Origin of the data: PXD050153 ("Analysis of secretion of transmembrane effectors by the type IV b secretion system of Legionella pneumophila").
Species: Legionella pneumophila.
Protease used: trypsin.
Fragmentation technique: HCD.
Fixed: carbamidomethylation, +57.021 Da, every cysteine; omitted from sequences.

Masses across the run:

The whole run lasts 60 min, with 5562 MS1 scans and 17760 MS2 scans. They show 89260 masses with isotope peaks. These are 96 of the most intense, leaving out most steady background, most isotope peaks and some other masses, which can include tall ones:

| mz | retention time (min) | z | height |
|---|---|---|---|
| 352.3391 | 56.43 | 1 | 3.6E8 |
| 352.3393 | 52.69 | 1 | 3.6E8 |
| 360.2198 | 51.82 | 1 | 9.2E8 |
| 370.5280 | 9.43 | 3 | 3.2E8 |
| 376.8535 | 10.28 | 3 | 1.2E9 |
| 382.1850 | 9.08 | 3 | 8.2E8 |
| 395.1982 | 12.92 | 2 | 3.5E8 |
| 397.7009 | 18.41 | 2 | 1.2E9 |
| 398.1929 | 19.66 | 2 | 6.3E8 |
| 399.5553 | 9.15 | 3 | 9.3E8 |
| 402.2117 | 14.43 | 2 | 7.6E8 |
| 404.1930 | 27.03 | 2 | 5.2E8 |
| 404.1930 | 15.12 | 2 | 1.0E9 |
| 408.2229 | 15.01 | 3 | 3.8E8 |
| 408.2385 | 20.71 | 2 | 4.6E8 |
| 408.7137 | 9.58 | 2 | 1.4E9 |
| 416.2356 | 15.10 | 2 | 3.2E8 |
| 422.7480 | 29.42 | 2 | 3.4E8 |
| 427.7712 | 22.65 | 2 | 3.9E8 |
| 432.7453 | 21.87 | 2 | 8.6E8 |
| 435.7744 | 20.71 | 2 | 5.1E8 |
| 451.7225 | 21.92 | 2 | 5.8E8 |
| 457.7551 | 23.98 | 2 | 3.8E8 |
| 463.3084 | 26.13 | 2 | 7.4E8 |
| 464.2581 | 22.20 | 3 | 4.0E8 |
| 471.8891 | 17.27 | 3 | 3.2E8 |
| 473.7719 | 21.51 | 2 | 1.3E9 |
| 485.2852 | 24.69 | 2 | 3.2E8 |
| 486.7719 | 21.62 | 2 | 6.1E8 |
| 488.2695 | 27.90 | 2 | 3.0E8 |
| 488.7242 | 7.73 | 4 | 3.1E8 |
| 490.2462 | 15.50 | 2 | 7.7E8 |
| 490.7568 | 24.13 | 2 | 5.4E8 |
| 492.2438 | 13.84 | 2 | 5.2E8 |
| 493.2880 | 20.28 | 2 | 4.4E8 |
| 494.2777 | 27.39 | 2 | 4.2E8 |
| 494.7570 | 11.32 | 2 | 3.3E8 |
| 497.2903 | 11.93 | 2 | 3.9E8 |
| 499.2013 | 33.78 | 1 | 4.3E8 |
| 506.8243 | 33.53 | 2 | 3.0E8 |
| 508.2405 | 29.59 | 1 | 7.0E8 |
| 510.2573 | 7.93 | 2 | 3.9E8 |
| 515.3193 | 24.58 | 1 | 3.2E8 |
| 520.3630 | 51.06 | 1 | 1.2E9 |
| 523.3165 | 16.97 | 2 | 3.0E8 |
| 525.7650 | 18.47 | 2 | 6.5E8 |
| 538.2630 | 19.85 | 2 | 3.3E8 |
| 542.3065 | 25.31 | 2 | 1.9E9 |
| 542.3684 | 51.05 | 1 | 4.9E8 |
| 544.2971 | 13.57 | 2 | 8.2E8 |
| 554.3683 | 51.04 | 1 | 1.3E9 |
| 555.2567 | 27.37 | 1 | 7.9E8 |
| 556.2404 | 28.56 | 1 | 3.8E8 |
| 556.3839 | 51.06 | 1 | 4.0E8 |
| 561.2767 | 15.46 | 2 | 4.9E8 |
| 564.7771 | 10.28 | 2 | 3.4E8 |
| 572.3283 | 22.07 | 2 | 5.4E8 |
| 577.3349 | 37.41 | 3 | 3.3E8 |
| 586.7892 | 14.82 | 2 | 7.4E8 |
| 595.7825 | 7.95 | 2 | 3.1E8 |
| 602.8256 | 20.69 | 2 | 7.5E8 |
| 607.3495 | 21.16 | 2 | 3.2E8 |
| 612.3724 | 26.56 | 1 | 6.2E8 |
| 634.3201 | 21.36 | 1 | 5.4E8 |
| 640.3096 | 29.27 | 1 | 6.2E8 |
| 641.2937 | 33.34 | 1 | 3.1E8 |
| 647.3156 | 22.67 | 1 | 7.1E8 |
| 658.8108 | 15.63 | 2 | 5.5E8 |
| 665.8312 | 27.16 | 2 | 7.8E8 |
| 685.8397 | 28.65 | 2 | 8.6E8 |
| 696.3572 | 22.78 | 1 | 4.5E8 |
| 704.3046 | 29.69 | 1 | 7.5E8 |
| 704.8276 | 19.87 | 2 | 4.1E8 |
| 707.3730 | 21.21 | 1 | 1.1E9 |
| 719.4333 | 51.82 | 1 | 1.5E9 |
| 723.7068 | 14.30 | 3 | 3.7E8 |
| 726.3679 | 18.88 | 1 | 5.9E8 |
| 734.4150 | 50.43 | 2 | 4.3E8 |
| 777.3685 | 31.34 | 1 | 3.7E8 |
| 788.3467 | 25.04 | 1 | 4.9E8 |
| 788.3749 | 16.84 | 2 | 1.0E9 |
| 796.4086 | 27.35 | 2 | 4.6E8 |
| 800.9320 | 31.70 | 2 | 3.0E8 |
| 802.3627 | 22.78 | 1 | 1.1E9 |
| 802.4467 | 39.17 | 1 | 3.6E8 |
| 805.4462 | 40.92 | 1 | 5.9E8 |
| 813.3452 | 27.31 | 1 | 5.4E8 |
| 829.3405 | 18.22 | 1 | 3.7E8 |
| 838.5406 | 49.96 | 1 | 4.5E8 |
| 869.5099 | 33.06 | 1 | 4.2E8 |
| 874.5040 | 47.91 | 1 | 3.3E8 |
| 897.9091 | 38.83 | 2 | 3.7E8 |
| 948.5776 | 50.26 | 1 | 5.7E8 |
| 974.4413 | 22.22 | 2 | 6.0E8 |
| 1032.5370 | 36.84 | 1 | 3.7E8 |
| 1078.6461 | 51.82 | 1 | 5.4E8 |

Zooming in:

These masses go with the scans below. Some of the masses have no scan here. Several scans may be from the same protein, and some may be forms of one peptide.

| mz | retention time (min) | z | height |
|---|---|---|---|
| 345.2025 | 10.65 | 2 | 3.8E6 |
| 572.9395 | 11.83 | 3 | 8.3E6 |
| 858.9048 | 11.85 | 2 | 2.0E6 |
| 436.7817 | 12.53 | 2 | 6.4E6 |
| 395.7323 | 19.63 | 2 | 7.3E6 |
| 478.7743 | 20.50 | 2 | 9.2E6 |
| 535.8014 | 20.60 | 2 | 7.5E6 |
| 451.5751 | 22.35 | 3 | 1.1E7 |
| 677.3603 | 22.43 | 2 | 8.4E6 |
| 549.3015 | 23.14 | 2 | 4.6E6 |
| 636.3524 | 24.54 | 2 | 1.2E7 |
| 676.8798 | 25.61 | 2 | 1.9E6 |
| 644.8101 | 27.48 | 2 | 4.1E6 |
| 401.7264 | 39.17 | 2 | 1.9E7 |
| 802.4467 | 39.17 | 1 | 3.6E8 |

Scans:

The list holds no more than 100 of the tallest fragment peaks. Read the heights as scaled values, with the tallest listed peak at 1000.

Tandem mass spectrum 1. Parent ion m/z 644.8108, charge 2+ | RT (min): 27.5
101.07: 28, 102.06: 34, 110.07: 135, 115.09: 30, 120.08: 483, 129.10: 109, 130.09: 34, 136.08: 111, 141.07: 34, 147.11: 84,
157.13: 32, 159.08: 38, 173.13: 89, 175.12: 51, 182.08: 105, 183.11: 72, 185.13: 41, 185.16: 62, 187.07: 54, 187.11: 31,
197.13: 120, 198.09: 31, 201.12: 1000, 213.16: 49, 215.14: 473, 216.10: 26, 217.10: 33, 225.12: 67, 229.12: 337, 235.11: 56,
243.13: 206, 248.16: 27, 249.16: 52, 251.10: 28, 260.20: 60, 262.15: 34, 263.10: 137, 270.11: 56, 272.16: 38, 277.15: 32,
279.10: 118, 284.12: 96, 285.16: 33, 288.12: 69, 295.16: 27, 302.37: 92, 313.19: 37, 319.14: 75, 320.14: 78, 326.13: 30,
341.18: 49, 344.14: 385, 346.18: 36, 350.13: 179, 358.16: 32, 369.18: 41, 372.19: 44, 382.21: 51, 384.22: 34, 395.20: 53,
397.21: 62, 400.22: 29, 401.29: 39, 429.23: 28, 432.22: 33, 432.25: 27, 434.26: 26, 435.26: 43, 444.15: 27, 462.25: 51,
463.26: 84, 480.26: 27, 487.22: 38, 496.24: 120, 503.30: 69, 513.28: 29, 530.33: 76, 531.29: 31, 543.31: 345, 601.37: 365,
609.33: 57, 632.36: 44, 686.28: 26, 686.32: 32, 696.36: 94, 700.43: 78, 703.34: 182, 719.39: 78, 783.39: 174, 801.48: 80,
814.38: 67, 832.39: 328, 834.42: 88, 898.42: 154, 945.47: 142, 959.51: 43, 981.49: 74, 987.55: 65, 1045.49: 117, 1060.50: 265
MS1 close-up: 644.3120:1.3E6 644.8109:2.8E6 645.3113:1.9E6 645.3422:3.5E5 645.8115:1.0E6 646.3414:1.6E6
Candidates, best first: {"ELFDSSLTM(+15.99)TK via the M+1 peak": "99%"}
Labelled peaks: 147.11 = y1+; 248.16 = y2+; 395.20 = y3+; 496.24 = y4+; 609.33 = y5+; 696.36 = y6+; 783.39 = y7+; 898.42 = y8+; 1045.49 = y9+; 243.13 = b2+; 129.10 = y1-H2O+; 130.09 = y1-NH3+; 432.25 = y4-CH4SO+; 632.36 = y6-CH4SO+; 719.39 = y7-CH4SO+; 834.42 = y8-CH4SO+; 981.49 = y9-CH4SO+; 225.12 = b2-H2O+; 372.19 = b3-H2O+; 487.22 = b4-H2O+; 102.06 = a1+; 215.14 = a2+; 350.13 = int(FDS); 120.08 = immonium F

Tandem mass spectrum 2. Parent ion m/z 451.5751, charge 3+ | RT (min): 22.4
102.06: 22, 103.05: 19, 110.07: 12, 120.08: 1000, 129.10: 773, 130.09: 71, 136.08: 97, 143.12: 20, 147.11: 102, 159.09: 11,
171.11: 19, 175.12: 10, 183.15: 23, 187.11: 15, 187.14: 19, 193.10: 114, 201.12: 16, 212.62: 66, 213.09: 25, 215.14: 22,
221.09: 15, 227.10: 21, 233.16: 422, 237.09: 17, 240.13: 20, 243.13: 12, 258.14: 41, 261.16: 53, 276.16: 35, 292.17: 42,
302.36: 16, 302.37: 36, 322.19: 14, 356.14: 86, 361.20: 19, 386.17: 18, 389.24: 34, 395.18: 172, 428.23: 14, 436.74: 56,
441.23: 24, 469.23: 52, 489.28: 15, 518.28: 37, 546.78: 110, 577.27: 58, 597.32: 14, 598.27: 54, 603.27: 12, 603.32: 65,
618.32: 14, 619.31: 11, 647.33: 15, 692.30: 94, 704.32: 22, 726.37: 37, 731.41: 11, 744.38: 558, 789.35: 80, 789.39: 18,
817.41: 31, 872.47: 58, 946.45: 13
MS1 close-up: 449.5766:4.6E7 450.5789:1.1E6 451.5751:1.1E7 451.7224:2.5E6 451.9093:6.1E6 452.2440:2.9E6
Candidates, best first: {"FLGYKPEEIEK": "99%"}
Labelled peaks: 147.11 = y1+; 276.16 = y2+; 389.24 = y3+; 518.28 = y4+; 647.33 = y5+; 744.38 = y6+; 872.47 = y7+; 436.74 = y7++; 546.78 = y9++; 603.32 = y10++; 261.16 = b2+; 129.10 = y1-H2O+; 130.09 = y1-NH3+; 258.14 = y2-H2O+; 726.37 = y6-H2O+; 428.23 = y7-NH3++; 233.16 = a2+; 143.12 = int(LG-CO); 171.11 = int(LG); 193.10 = int(GY-CO); 215.14 = int(EI-CO); 221.09 = int(GY); 227.10 = int(PE); 243.13 = int(EI); 292.17 = int(YK); 356.14 = int(PEE); 469.23 = int(PEEI); 598.27 = int(PEEIE); 102.06 = immonium E; 120.08 = immonium F; 136.08 = immonium Y

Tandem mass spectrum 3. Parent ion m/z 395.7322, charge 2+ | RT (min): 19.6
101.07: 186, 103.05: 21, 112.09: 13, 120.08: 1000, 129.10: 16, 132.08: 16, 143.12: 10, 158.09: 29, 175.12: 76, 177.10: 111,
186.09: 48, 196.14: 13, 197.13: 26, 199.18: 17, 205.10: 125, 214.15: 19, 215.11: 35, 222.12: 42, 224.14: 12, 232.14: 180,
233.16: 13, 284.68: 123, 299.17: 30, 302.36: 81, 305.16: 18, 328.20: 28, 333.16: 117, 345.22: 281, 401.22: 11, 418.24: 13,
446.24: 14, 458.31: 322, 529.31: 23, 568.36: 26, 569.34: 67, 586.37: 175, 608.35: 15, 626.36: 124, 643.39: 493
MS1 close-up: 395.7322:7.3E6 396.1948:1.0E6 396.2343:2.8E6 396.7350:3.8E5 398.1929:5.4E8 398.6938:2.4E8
Candidates, best first: {"FGQIIGR": "99%"}
Labelled peaks: 175.12 = y1+; 232.14 = y2+; 345.22 = y3+; 458.31 = y4+; 586.37 = y5+; 643.39 = y6+; 205.10 = b2+; 333.16 = b3+; 446.24 = b4+; 158.09 = y1-NH3+; 215.11 = y2-NH3+; 328.20 = y3-NH3+; 569.34 = y5-NH3+; 626.36 = y6-NH3+; 177.10 = a2+; 305.16 = a3+; 418.24 = a4+; 186.09 = int(GQ); 299.17 = int(GQI); 101.07 = immonium Q; 112.09 = immonium R-NH3; 120.08 = immonium F

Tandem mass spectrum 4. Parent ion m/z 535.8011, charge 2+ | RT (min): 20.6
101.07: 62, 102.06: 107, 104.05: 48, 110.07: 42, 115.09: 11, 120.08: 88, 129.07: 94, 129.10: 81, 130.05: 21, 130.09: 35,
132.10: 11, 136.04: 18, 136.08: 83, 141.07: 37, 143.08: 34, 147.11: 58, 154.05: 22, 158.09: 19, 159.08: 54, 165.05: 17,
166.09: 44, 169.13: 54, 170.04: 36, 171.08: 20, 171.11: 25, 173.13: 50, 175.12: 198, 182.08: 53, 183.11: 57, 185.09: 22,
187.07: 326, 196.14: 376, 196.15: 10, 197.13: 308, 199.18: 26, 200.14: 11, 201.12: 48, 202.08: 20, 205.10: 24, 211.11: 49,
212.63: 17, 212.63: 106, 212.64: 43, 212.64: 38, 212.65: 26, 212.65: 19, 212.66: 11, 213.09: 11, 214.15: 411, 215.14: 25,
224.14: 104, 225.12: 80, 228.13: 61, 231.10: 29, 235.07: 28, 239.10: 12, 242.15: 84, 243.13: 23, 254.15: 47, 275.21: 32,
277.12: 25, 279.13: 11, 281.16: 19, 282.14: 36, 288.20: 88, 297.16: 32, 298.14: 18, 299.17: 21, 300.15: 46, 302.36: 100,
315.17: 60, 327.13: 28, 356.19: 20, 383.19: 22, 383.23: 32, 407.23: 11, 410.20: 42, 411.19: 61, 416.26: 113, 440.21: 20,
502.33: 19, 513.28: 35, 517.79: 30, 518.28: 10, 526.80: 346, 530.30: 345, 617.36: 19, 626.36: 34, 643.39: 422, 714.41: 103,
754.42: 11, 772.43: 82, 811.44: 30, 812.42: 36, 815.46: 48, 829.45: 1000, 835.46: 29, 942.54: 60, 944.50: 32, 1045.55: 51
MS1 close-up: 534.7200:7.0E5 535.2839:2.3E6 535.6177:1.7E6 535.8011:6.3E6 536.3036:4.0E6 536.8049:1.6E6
Candidates, best first: {"QIGELNQIR": "99%"}
Labelled peaks: 175.12 = y1+; 288.20 = y2+; 416.26 = y3+; 530.30 = y4+; 643.39 = y5+; 772.43 = y6+; 829.45 = y7+; 942.54 = y8+; 242.15 = b2+; 299.17 = b3+; 158.09 = y1-NH3+; 513.28 = y4-NH3+; 626.36 = y5-NH3+; 754.42 = y6-H2O+; 811.44 = y7-H2O+; 812.42 = y7-NH3+; 224.14 = b2-H2O+; 225.12 = b2-NH3+; 281.16 = b3-H2O+; 282.14 = b3-NH3+; 410.20 = b4-H2O+; 411.19 = b4-NH3+; 101.07 = a1+; 214.15 = a2+; 526.80 = parent-H2O++; 159.08 = int(GE-CO); 171.11 = int(IG); 187.07 = int(GE); 215.14 = int(EL-CO); 243.13 = int(EL); 300.15 = int(IGE); 356.19 = int(LNQ); 102.06 = immonium E
Probably co-isolated: LNSLMTETPDNIKK (3+, m/z 535.28): 147.11 = y1+; 228.13 = b2+; 275.21 = y2+; 315.17 = b3+; 502.33 = y4+; 617.36 = y5+; 714.41 = y6+; 815.46 = y7+; 944.50 = y8+; 1045.55 = y9+

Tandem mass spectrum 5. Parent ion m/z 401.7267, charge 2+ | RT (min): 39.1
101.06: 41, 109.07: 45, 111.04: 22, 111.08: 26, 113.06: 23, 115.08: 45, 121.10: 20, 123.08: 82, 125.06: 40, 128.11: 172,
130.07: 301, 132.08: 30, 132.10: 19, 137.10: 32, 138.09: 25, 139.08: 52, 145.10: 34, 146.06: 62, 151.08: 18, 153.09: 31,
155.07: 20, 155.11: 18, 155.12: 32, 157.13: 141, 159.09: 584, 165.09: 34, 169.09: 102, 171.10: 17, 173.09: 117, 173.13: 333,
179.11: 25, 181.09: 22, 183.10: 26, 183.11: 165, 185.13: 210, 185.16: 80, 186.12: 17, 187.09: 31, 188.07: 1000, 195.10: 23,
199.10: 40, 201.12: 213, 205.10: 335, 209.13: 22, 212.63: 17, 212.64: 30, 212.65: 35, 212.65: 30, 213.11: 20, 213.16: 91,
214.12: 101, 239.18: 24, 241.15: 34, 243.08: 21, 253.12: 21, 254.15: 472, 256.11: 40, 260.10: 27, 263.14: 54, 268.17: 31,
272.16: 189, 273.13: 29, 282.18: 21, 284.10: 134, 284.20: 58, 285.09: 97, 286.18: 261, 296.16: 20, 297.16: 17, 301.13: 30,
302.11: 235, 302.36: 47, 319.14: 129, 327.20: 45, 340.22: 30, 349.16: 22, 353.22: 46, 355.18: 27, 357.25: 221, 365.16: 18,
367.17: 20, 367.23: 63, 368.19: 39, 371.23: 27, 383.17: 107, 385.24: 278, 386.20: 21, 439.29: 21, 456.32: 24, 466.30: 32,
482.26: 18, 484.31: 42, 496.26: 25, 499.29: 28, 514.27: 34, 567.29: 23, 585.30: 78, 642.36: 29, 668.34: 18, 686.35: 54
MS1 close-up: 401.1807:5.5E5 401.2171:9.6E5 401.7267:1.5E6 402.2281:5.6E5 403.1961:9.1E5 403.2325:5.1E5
Candidates, best first: {"VTALVNW": "98%"}
Labelled peaks: 205.10 = y1+; 319.14 = y2+; 201.12 = b2+; 272.16 = b3+; 385.24 = b4+; 484.31 = b5+; 187.09 = y1-H2O+; 301.13 = y2-H2O+; 302.11 = y2-NH3+; 514.27 = y4-NH3+; 585.30 = y5-NH3+; 686.35 = y6-NH3+; 183.11 = b2-H2O+; 254.15 = b3-H2O+; 367.23 = b4-H2O+; 466.30 = b5-H2O+; 173.13 = a2+; 357.25 = a4+; 456.32 = a5+; 268.17 = int(TAL-H2O); 284.20 = int(ALV); 286.18 = int(TAL); 327.20 = int(LVN); 159.09 = immonium W

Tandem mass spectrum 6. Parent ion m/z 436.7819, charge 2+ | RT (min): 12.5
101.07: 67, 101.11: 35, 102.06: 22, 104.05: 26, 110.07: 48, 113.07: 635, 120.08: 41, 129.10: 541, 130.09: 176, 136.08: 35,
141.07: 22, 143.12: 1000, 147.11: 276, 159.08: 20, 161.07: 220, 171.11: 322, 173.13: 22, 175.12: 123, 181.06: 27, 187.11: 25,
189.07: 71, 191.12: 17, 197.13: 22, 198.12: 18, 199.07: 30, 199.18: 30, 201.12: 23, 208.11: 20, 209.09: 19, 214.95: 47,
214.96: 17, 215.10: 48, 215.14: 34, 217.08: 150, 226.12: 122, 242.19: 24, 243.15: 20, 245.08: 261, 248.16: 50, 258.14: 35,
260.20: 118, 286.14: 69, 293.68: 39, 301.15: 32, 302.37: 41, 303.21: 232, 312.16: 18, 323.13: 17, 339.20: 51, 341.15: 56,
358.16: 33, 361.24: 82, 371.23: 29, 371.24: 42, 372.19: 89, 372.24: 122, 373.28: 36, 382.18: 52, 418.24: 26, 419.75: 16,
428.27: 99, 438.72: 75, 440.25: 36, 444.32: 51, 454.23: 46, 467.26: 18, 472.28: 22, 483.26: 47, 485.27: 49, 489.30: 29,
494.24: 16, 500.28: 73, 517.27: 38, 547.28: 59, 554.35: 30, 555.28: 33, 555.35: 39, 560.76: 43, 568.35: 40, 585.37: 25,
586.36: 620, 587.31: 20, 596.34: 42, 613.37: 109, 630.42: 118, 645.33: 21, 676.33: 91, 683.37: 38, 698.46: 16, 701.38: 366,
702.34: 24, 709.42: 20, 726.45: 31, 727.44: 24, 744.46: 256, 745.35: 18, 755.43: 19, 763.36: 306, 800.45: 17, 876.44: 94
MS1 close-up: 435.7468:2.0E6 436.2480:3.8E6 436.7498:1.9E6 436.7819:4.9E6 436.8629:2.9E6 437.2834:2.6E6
Candidates, best first: {"KNSVAILK": "99%"}
Labelled peaks: 147.11 = y1+; 260.20 = y2+; 373.28 = y3+; 444.32 = y4+; 630.42 = y6+; 744.46 = y7+; 243.15 = b2+; 500.28 = b5+; 613.37 = b6+; 726.45 = b7+; 129.10 = y1-H2O+; 130.09 = y1-NH3+; 242.19 = y2-H2O+; 727.44 = y7-NH3+; 226.12 = b2-NH3+; 483.26 = b5-NH3+; 596.34 = b6-NH3+; 709.42 = b7-NH3+; 101.11 = a1+; 585.37 = a6+; 698.46 = a7+; 428.27 = parent-NH3++

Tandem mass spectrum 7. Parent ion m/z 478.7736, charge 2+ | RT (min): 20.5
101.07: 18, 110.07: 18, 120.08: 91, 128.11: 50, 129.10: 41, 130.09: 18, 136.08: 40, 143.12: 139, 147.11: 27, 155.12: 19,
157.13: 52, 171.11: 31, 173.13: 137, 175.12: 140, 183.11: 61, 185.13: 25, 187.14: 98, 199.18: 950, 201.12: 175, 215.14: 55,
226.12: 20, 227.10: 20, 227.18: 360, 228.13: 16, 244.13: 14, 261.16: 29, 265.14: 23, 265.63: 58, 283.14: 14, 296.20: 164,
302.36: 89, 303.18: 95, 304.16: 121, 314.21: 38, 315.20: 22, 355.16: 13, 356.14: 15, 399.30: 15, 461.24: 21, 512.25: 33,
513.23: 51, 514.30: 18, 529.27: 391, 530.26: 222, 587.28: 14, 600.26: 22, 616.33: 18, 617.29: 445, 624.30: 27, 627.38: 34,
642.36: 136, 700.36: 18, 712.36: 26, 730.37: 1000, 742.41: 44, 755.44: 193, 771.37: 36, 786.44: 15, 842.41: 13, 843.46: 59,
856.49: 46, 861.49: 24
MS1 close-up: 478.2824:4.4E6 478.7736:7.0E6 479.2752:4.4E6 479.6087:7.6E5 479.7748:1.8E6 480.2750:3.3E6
Candidates, best first: {"LIISPEER": "99%"}
Labelled peaks: 175.12 = y1+; 304.16 = y2+; 530.26 = y4+; 265.63 = y4++; 617.29 = y5+; 730.37 = y6+; 843.46 = y7+; 227.18 = b2+; 512.25 = y4-H2O+; 513.23 = y4-NH3+; 600.26 = y5-NH3+; 712.36 = y6-H2O+; 199.18 = a2+; 173.13 = int(IS-CO); 183.11 = int(IS-H2O); 201.12 = int(IS); 227.10 = int(PE); 296.20 = int(IIS-H2O); 314.21 = int(IIS); 356.14 = int(PEE)

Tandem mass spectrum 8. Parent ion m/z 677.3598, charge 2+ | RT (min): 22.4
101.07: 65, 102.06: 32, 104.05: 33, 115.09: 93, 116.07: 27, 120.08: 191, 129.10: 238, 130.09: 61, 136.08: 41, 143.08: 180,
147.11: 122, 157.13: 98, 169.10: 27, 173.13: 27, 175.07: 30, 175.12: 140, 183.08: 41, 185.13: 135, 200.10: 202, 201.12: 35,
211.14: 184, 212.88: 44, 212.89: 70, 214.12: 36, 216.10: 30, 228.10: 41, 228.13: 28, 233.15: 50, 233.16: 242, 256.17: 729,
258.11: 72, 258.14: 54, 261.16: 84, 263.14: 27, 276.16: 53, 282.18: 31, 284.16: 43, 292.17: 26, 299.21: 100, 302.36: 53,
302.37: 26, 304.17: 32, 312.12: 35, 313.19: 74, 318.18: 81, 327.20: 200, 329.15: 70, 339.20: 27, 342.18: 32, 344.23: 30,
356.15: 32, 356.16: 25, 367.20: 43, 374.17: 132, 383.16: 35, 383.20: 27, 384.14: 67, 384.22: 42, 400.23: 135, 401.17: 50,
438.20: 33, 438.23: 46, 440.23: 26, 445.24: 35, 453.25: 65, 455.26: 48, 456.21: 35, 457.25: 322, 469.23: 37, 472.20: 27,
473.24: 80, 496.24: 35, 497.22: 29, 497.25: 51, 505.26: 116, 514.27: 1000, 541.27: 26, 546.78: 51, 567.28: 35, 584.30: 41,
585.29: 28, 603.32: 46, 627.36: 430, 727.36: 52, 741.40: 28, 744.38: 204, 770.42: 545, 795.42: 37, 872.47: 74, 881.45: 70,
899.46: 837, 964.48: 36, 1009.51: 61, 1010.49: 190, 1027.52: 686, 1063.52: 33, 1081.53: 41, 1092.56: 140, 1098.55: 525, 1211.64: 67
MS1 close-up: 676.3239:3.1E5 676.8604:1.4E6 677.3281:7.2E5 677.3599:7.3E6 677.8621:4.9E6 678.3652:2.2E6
Candidates, best first: {"FLGYKPEEIEK via the M+1 peak": "90%"}
Labelled peaks: 147.11 = y1+; 276.16 = y2+; 744.38 = y6+; 872.47 = y7+; 1092.56 = y9+; 546.78 = y9++; 603.32 = y10++; 261.16 = b2+; 318.18 = b3+; 964.48 = b8+; 129.10 = y1-H2O+; 130.09 = y1-NH3+; 258.14 = y2-H2O+; 233.16 = a2+; 102.06 = immonium E; 120.08 = immonium F; 136.08 = immonium Y

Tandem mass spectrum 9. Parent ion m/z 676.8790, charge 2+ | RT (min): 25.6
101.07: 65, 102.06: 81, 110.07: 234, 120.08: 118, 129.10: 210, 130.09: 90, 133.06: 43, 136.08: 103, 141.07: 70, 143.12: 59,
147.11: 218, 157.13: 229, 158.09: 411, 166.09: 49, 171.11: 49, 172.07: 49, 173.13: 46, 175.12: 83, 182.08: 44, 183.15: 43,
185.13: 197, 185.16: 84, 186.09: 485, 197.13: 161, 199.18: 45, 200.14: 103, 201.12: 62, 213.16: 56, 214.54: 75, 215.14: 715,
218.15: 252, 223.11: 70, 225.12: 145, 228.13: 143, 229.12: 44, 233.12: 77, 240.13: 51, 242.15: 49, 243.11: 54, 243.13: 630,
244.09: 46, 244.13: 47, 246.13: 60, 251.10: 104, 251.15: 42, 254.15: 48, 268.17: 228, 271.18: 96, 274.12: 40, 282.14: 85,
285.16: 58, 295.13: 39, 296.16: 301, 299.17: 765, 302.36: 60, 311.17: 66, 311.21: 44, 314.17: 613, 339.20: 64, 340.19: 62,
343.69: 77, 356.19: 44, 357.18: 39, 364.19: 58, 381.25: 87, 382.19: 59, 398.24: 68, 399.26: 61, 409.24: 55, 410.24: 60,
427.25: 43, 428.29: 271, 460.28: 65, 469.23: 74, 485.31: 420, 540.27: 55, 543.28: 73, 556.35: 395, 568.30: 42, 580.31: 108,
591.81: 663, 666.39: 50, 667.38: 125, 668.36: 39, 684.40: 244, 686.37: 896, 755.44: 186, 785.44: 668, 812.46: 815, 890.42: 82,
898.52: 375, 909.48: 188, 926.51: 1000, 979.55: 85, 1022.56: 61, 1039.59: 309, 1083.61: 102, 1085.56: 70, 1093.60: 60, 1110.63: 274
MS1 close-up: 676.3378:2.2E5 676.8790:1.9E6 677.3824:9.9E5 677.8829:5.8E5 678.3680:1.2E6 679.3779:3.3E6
Candidates, best first: {"ELALNGAQAGPLAK": "99%"}
Labelled peaks: 147.11 = y1+; 218.15 = y2+; 428.29 = y4+; 485.31 = y5+; 556.35 = y6+; 684.40 = y7+; 755.44 = y8+; 812.46 = y9+; 926.51 = y10+; 1039.59 = y11+; 1110.63 = y12+; 243.13 = b2+; 314.17 = b3+; 427.25 = b4+; 129.10 = y1-H2O+; 130.09 = y1-NH3+; 200.14 = y2-H2O+; 201.12 = y2-NH3+; 667.38 = y7-NH3+; 909.48 = y10-NH3+; 1022.56 = y11-NH3+; 1093.60 = y12-NH3+; 225.12 = b2-H2O+; 296.16 = b3-H2O+; 409.24 = b4-H2O+; 580.31 = b6-H2O+; 102.06 = a1+; 215.14 = a2+; 399.26 = a4+; 668.36 = parent-NH3++; 157.13 = int(LA-CO); 172.07 = int(NG); 185.13 = int(LA); 228.13 = int(LN); 243.11 = int(NGA); 268.17 = int(GPL); 285.16 = int(LNG); 299.17 = int(ALN); 339.20 = int(AGPL); 356.19 = int(ALNG); 101.07 = immonium Q

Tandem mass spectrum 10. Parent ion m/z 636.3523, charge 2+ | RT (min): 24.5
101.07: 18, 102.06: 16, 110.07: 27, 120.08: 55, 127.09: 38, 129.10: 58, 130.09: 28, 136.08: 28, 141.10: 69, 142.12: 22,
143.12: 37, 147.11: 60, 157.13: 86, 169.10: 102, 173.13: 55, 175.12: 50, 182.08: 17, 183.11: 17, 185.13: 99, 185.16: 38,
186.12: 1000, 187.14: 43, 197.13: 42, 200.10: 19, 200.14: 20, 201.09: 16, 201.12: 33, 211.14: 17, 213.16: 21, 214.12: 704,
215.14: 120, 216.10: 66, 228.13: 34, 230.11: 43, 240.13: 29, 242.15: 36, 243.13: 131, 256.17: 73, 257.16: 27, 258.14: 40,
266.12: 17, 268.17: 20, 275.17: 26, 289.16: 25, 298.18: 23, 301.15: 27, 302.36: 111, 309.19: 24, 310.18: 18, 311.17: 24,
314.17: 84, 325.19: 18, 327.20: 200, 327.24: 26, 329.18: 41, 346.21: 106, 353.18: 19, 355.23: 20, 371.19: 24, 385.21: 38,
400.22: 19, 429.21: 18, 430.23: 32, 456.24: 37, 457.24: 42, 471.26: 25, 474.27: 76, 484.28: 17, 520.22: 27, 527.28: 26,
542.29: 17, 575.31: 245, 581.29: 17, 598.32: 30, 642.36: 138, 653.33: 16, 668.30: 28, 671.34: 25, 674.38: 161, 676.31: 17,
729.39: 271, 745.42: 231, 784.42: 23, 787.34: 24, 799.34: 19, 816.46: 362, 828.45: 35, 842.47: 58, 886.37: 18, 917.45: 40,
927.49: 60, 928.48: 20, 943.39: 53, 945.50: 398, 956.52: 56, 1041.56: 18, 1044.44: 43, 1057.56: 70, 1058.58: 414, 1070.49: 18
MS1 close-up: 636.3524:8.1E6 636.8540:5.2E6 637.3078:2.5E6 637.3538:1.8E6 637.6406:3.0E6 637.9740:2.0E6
Candidates, best first: {"NVIEAAVTQAQK": "99%"}
Labelled peaks: 147.11 = y1+; 275.17 = y2+; 346.21 = y3+; 474.27 = y4+; 575.31 = y5+; 674.38 = y6+; 745.42 = y7+; 816.46 = y8+; 945.50 = y9+; 1058.58 = y10+; 214.12 = b2+; 327.20 = b3+; 456.24 = b4+; 527.28 = b5+; 598.32 = b6+; 129.10 = y1-H2O+; 130.09 = y1-NH3+; 257.16 = y2-H2O+; 258.14 = y2-NH3+; 329.18 = y3-NH3+; 457.24 = y4-NH3+; 400.22 = y8-NH3++; 927.49 = y9-H2O+; 928.48 = y9-NH3+; 1041.56 = y10-NH3+; 309.19 = b3-H2O+; 310.18 = b3-NH3+; 581.29 = b6-NH3+; 186.12 = a2+; 173.13 = int(VT-CO); 183.11 = int(VT-H2O); 185.16 = int(VI-CO); 200.10 = int(QA); 201.09 = int(EA); 201.12 = int(VT); 213.16 = int(VI); 215.14 = int(IE-CO); 230.11 = int(TQ); 242.15 = int(AAV); 243.13 = int(IE); 301.15 = int(TQA); 314.17 = int(IEA); 371.19 = int(EAAV); 385.21 = int(IEAA); 429.21 = int(TQAQ); 101.07 = immonium Q; 102.06 = immonium E

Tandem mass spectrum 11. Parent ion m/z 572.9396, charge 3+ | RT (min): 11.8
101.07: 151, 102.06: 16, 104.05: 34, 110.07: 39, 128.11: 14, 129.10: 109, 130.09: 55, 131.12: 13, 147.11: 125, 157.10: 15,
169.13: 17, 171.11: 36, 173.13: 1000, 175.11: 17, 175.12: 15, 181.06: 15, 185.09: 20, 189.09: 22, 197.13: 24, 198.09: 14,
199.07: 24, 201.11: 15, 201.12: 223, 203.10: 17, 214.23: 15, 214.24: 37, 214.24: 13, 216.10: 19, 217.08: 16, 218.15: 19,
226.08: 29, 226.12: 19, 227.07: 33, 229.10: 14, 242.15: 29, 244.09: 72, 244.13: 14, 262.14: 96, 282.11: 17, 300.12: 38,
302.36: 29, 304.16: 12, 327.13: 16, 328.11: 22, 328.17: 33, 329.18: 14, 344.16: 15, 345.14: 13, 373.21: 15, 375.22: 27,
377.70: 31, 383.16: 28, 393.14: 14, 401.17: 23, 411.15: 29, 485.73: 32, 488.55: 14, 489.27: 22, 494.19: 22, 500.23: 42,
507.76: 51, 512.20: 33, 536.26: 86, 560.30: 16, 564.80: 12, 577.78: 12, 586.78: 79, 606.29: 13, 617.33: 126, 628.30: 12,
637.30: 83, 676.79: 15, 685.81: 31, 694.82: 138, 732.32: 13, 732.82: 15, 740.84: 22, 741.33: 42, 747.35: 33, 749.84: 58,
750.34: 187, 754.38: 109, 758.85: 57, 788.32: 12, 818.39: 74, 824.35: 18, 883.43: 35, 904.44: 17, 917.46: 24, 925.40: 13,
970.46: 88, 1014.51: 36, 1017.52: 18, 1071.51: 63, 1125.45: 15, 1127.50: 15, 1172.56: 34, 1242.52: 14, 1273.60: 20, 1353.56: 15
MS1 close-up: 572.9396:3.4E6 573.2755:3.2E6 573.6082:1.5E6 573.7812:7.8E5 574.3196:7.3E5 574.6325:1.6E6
Candidates, best first: {"SLQDTTTSEHGANLDK": "99%"}
Labelled peaks: 147.11 = y1+; 262.14 = y2+; 375.22 = y3+; 489.27 = y4+; 560.30 = y5+; 617.33 = y6+; 754.38 = y7+; 377.70 = y7++; 883.43 = y8+; 970.46 = y9+; 485.73 = y9++; 1071.51 = y10+; 536.26 = y10++; 1172.56 = y11+; 586.78 = y11++; 1273.60 = y12+; 637.30 = y12++; 694.82 = y13++; 758.85 = y14++; 201.12 = b2+; 329.18 = b3+; 747.35 = b7+; 129.10 = y1-H2O+; 130.09 = y1-NH3+; 244.13 = y2-H2O+; 577.78 = y11-H2O++; 685.81 = y13-H2O++; 749.84 = y14-H2O++; 750.34 = y14-NH3++; 628.30 = b6-H2O+; 173.13 = a2+; 175.11 = int(TT-CO); 185.09 = int(TT-H2O); 189.09 = int(TS); 199.07 = int(DT-H2O); 203.10 = int(TT); 216.10 = int(QD-CO); 217.08 = int(DT); 242.15 = int(LQ); 244.09 = int(QD); 327.13 = int(QDT-H2O); 345.14 = int(QDT); 101.07 = immonium Q; 102.06 = immonium E; 110.07 = immonium H

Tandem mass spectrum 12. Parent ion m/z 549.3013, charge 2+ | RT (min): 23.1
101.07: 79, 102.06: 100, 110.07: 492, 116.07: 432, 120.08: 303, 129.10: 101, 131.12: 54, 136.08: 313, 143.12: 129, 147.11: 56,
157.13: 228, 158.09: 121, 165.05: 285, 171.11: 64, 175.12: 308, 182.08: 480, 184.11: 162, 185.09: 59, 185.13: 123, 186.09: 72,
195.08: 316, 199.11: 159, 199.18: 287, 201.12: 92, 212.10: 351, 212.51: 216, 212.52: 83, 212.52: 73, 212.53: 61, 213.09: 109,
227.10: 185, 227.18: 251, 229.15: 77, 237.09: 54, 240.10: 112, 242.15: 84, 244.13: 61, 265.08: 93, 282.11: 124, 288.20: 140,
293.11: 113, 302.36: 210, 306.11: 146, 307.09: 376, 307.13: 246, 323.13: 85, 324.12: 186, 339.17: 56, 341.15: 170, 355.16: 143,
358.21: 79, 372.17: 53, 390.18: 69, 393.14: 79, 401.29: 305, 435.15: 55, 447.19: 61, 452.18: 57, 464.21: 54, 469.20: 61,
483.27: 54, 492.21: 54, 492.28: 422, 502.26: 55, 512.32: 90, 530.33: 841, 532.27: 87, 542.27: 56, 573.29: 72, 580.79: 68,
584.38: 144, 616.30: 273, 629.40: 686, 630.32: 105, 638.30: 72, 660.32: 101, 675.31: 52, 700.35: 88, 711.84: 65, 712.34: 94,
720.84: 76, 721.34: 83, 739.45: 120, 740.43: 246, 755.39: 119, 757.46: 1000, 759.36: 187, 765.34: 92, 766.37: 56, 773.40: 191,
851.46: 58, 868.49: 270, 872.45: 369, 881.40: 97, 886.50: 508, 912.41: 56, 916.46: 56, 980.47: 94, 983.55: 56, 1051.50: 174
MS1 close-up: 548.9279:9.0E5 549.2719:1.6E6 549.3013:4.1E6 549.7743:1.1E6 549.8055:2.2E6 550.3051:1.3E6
Candidates, best first: {"NPEQVELLR": "99%"}
Labelled peaks: 175.12 = y1+; 288.20 = y2+; 401.29 = y3+; 530.33 = y4+; 629.40 = y5+; 757.46 = y6+; 886.50 = y7+; 983.55 = y8+; 492.28 = y8++; 212.10 = b2+; 341.15 = b3+; 469.20 = b4+; 158.09 = y1-NH3+; 512.32 = y4-H2O+; 739.45 = y6-H2O+; 740.43 = y6-NH3+; 868.49 = y7-H2O+; 483.27 = y8-H2O++; 195.08 = b2-NH3+; 323.13 = b3-H2O+; 324.12 = b3-NH3+; 452.18 = b4-NH3+; 184.11 = a2+; 355.16 = int(PEQ); 101.07 = immonium Q; 102.06 = immonium E

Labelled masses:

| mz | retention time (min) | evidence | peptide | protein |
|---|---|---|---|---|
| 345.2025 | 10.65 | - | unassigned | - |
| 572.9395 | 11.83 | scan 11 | SLQDTTTSEHGANLDK | legC6 |
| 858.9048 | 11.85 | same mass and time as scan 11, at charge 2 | SLQDTTTSEHGANLDK | legC6 |
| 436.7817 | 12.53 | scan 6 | KNSVAILK | Uncharacterized protein (A0AAN5T2N2) |
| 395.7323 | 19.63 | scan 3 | FGQIIGR | Monovalent cation-H antiporter-2, CPA2 family (A0A378K8S9) |
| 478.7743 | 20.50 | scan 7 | LIISPEER | legC6 |
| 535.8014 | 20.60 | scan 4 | QIGELNQIR | legC6 |
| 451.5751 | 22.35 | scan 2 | FLGYKPEEIEK | Monovalent cation-H antiporter-2, CPA2 family (A0A378K8S9) |
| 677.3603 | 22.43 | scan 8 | FLGYKPEEIEK via the M+1 peak | Monovalent cation-H antiporter-2, CPA2 family (A0A378K8S9) |
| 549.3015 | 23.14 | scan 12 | NPEQVELLR | Monovalent cation-H antiporter-2, CPA2 family (A0A378K8S9) |
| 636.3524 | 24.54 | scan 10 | NVIEAAVTQAQK | legC6 |
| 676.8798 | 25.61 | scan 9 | ELALNGAQAGPLAK | legC6 |
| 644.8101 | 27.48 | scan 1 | ELFDSSLTM(+15.99)TK via the M+1 peak | Monovalent cation-H antiporter-2, CPA2 family (A0A378K8S9) |
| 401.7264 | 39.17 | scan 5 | VTALVNW | Chymotrypsinogen A (P00766) of Bos taurus, a contaminant |
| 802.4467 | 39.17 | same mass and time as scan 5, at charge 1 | VTALVNW | Chymotrypsinogen A (P00766) of Bos taurus, a contaminant |

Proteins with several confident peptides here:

- Scans 1, 2, 3, 8 and 12: 4 peptides of Monovalent cation-H antiporter-2, CPA2 family (kefC_2, A0A378K8S9). These scans cover residues 423-429, 444-452, 530-540 and 545-555 of its 601 residues.
- Scans 4, 7, 9, 10 and 11: 5 peptides of Coiled-coil-containing protein (legC6, Q5ZV52). These scans cover residues 65-81, 198-209, 243-258 and 279-292 of its 672 residues.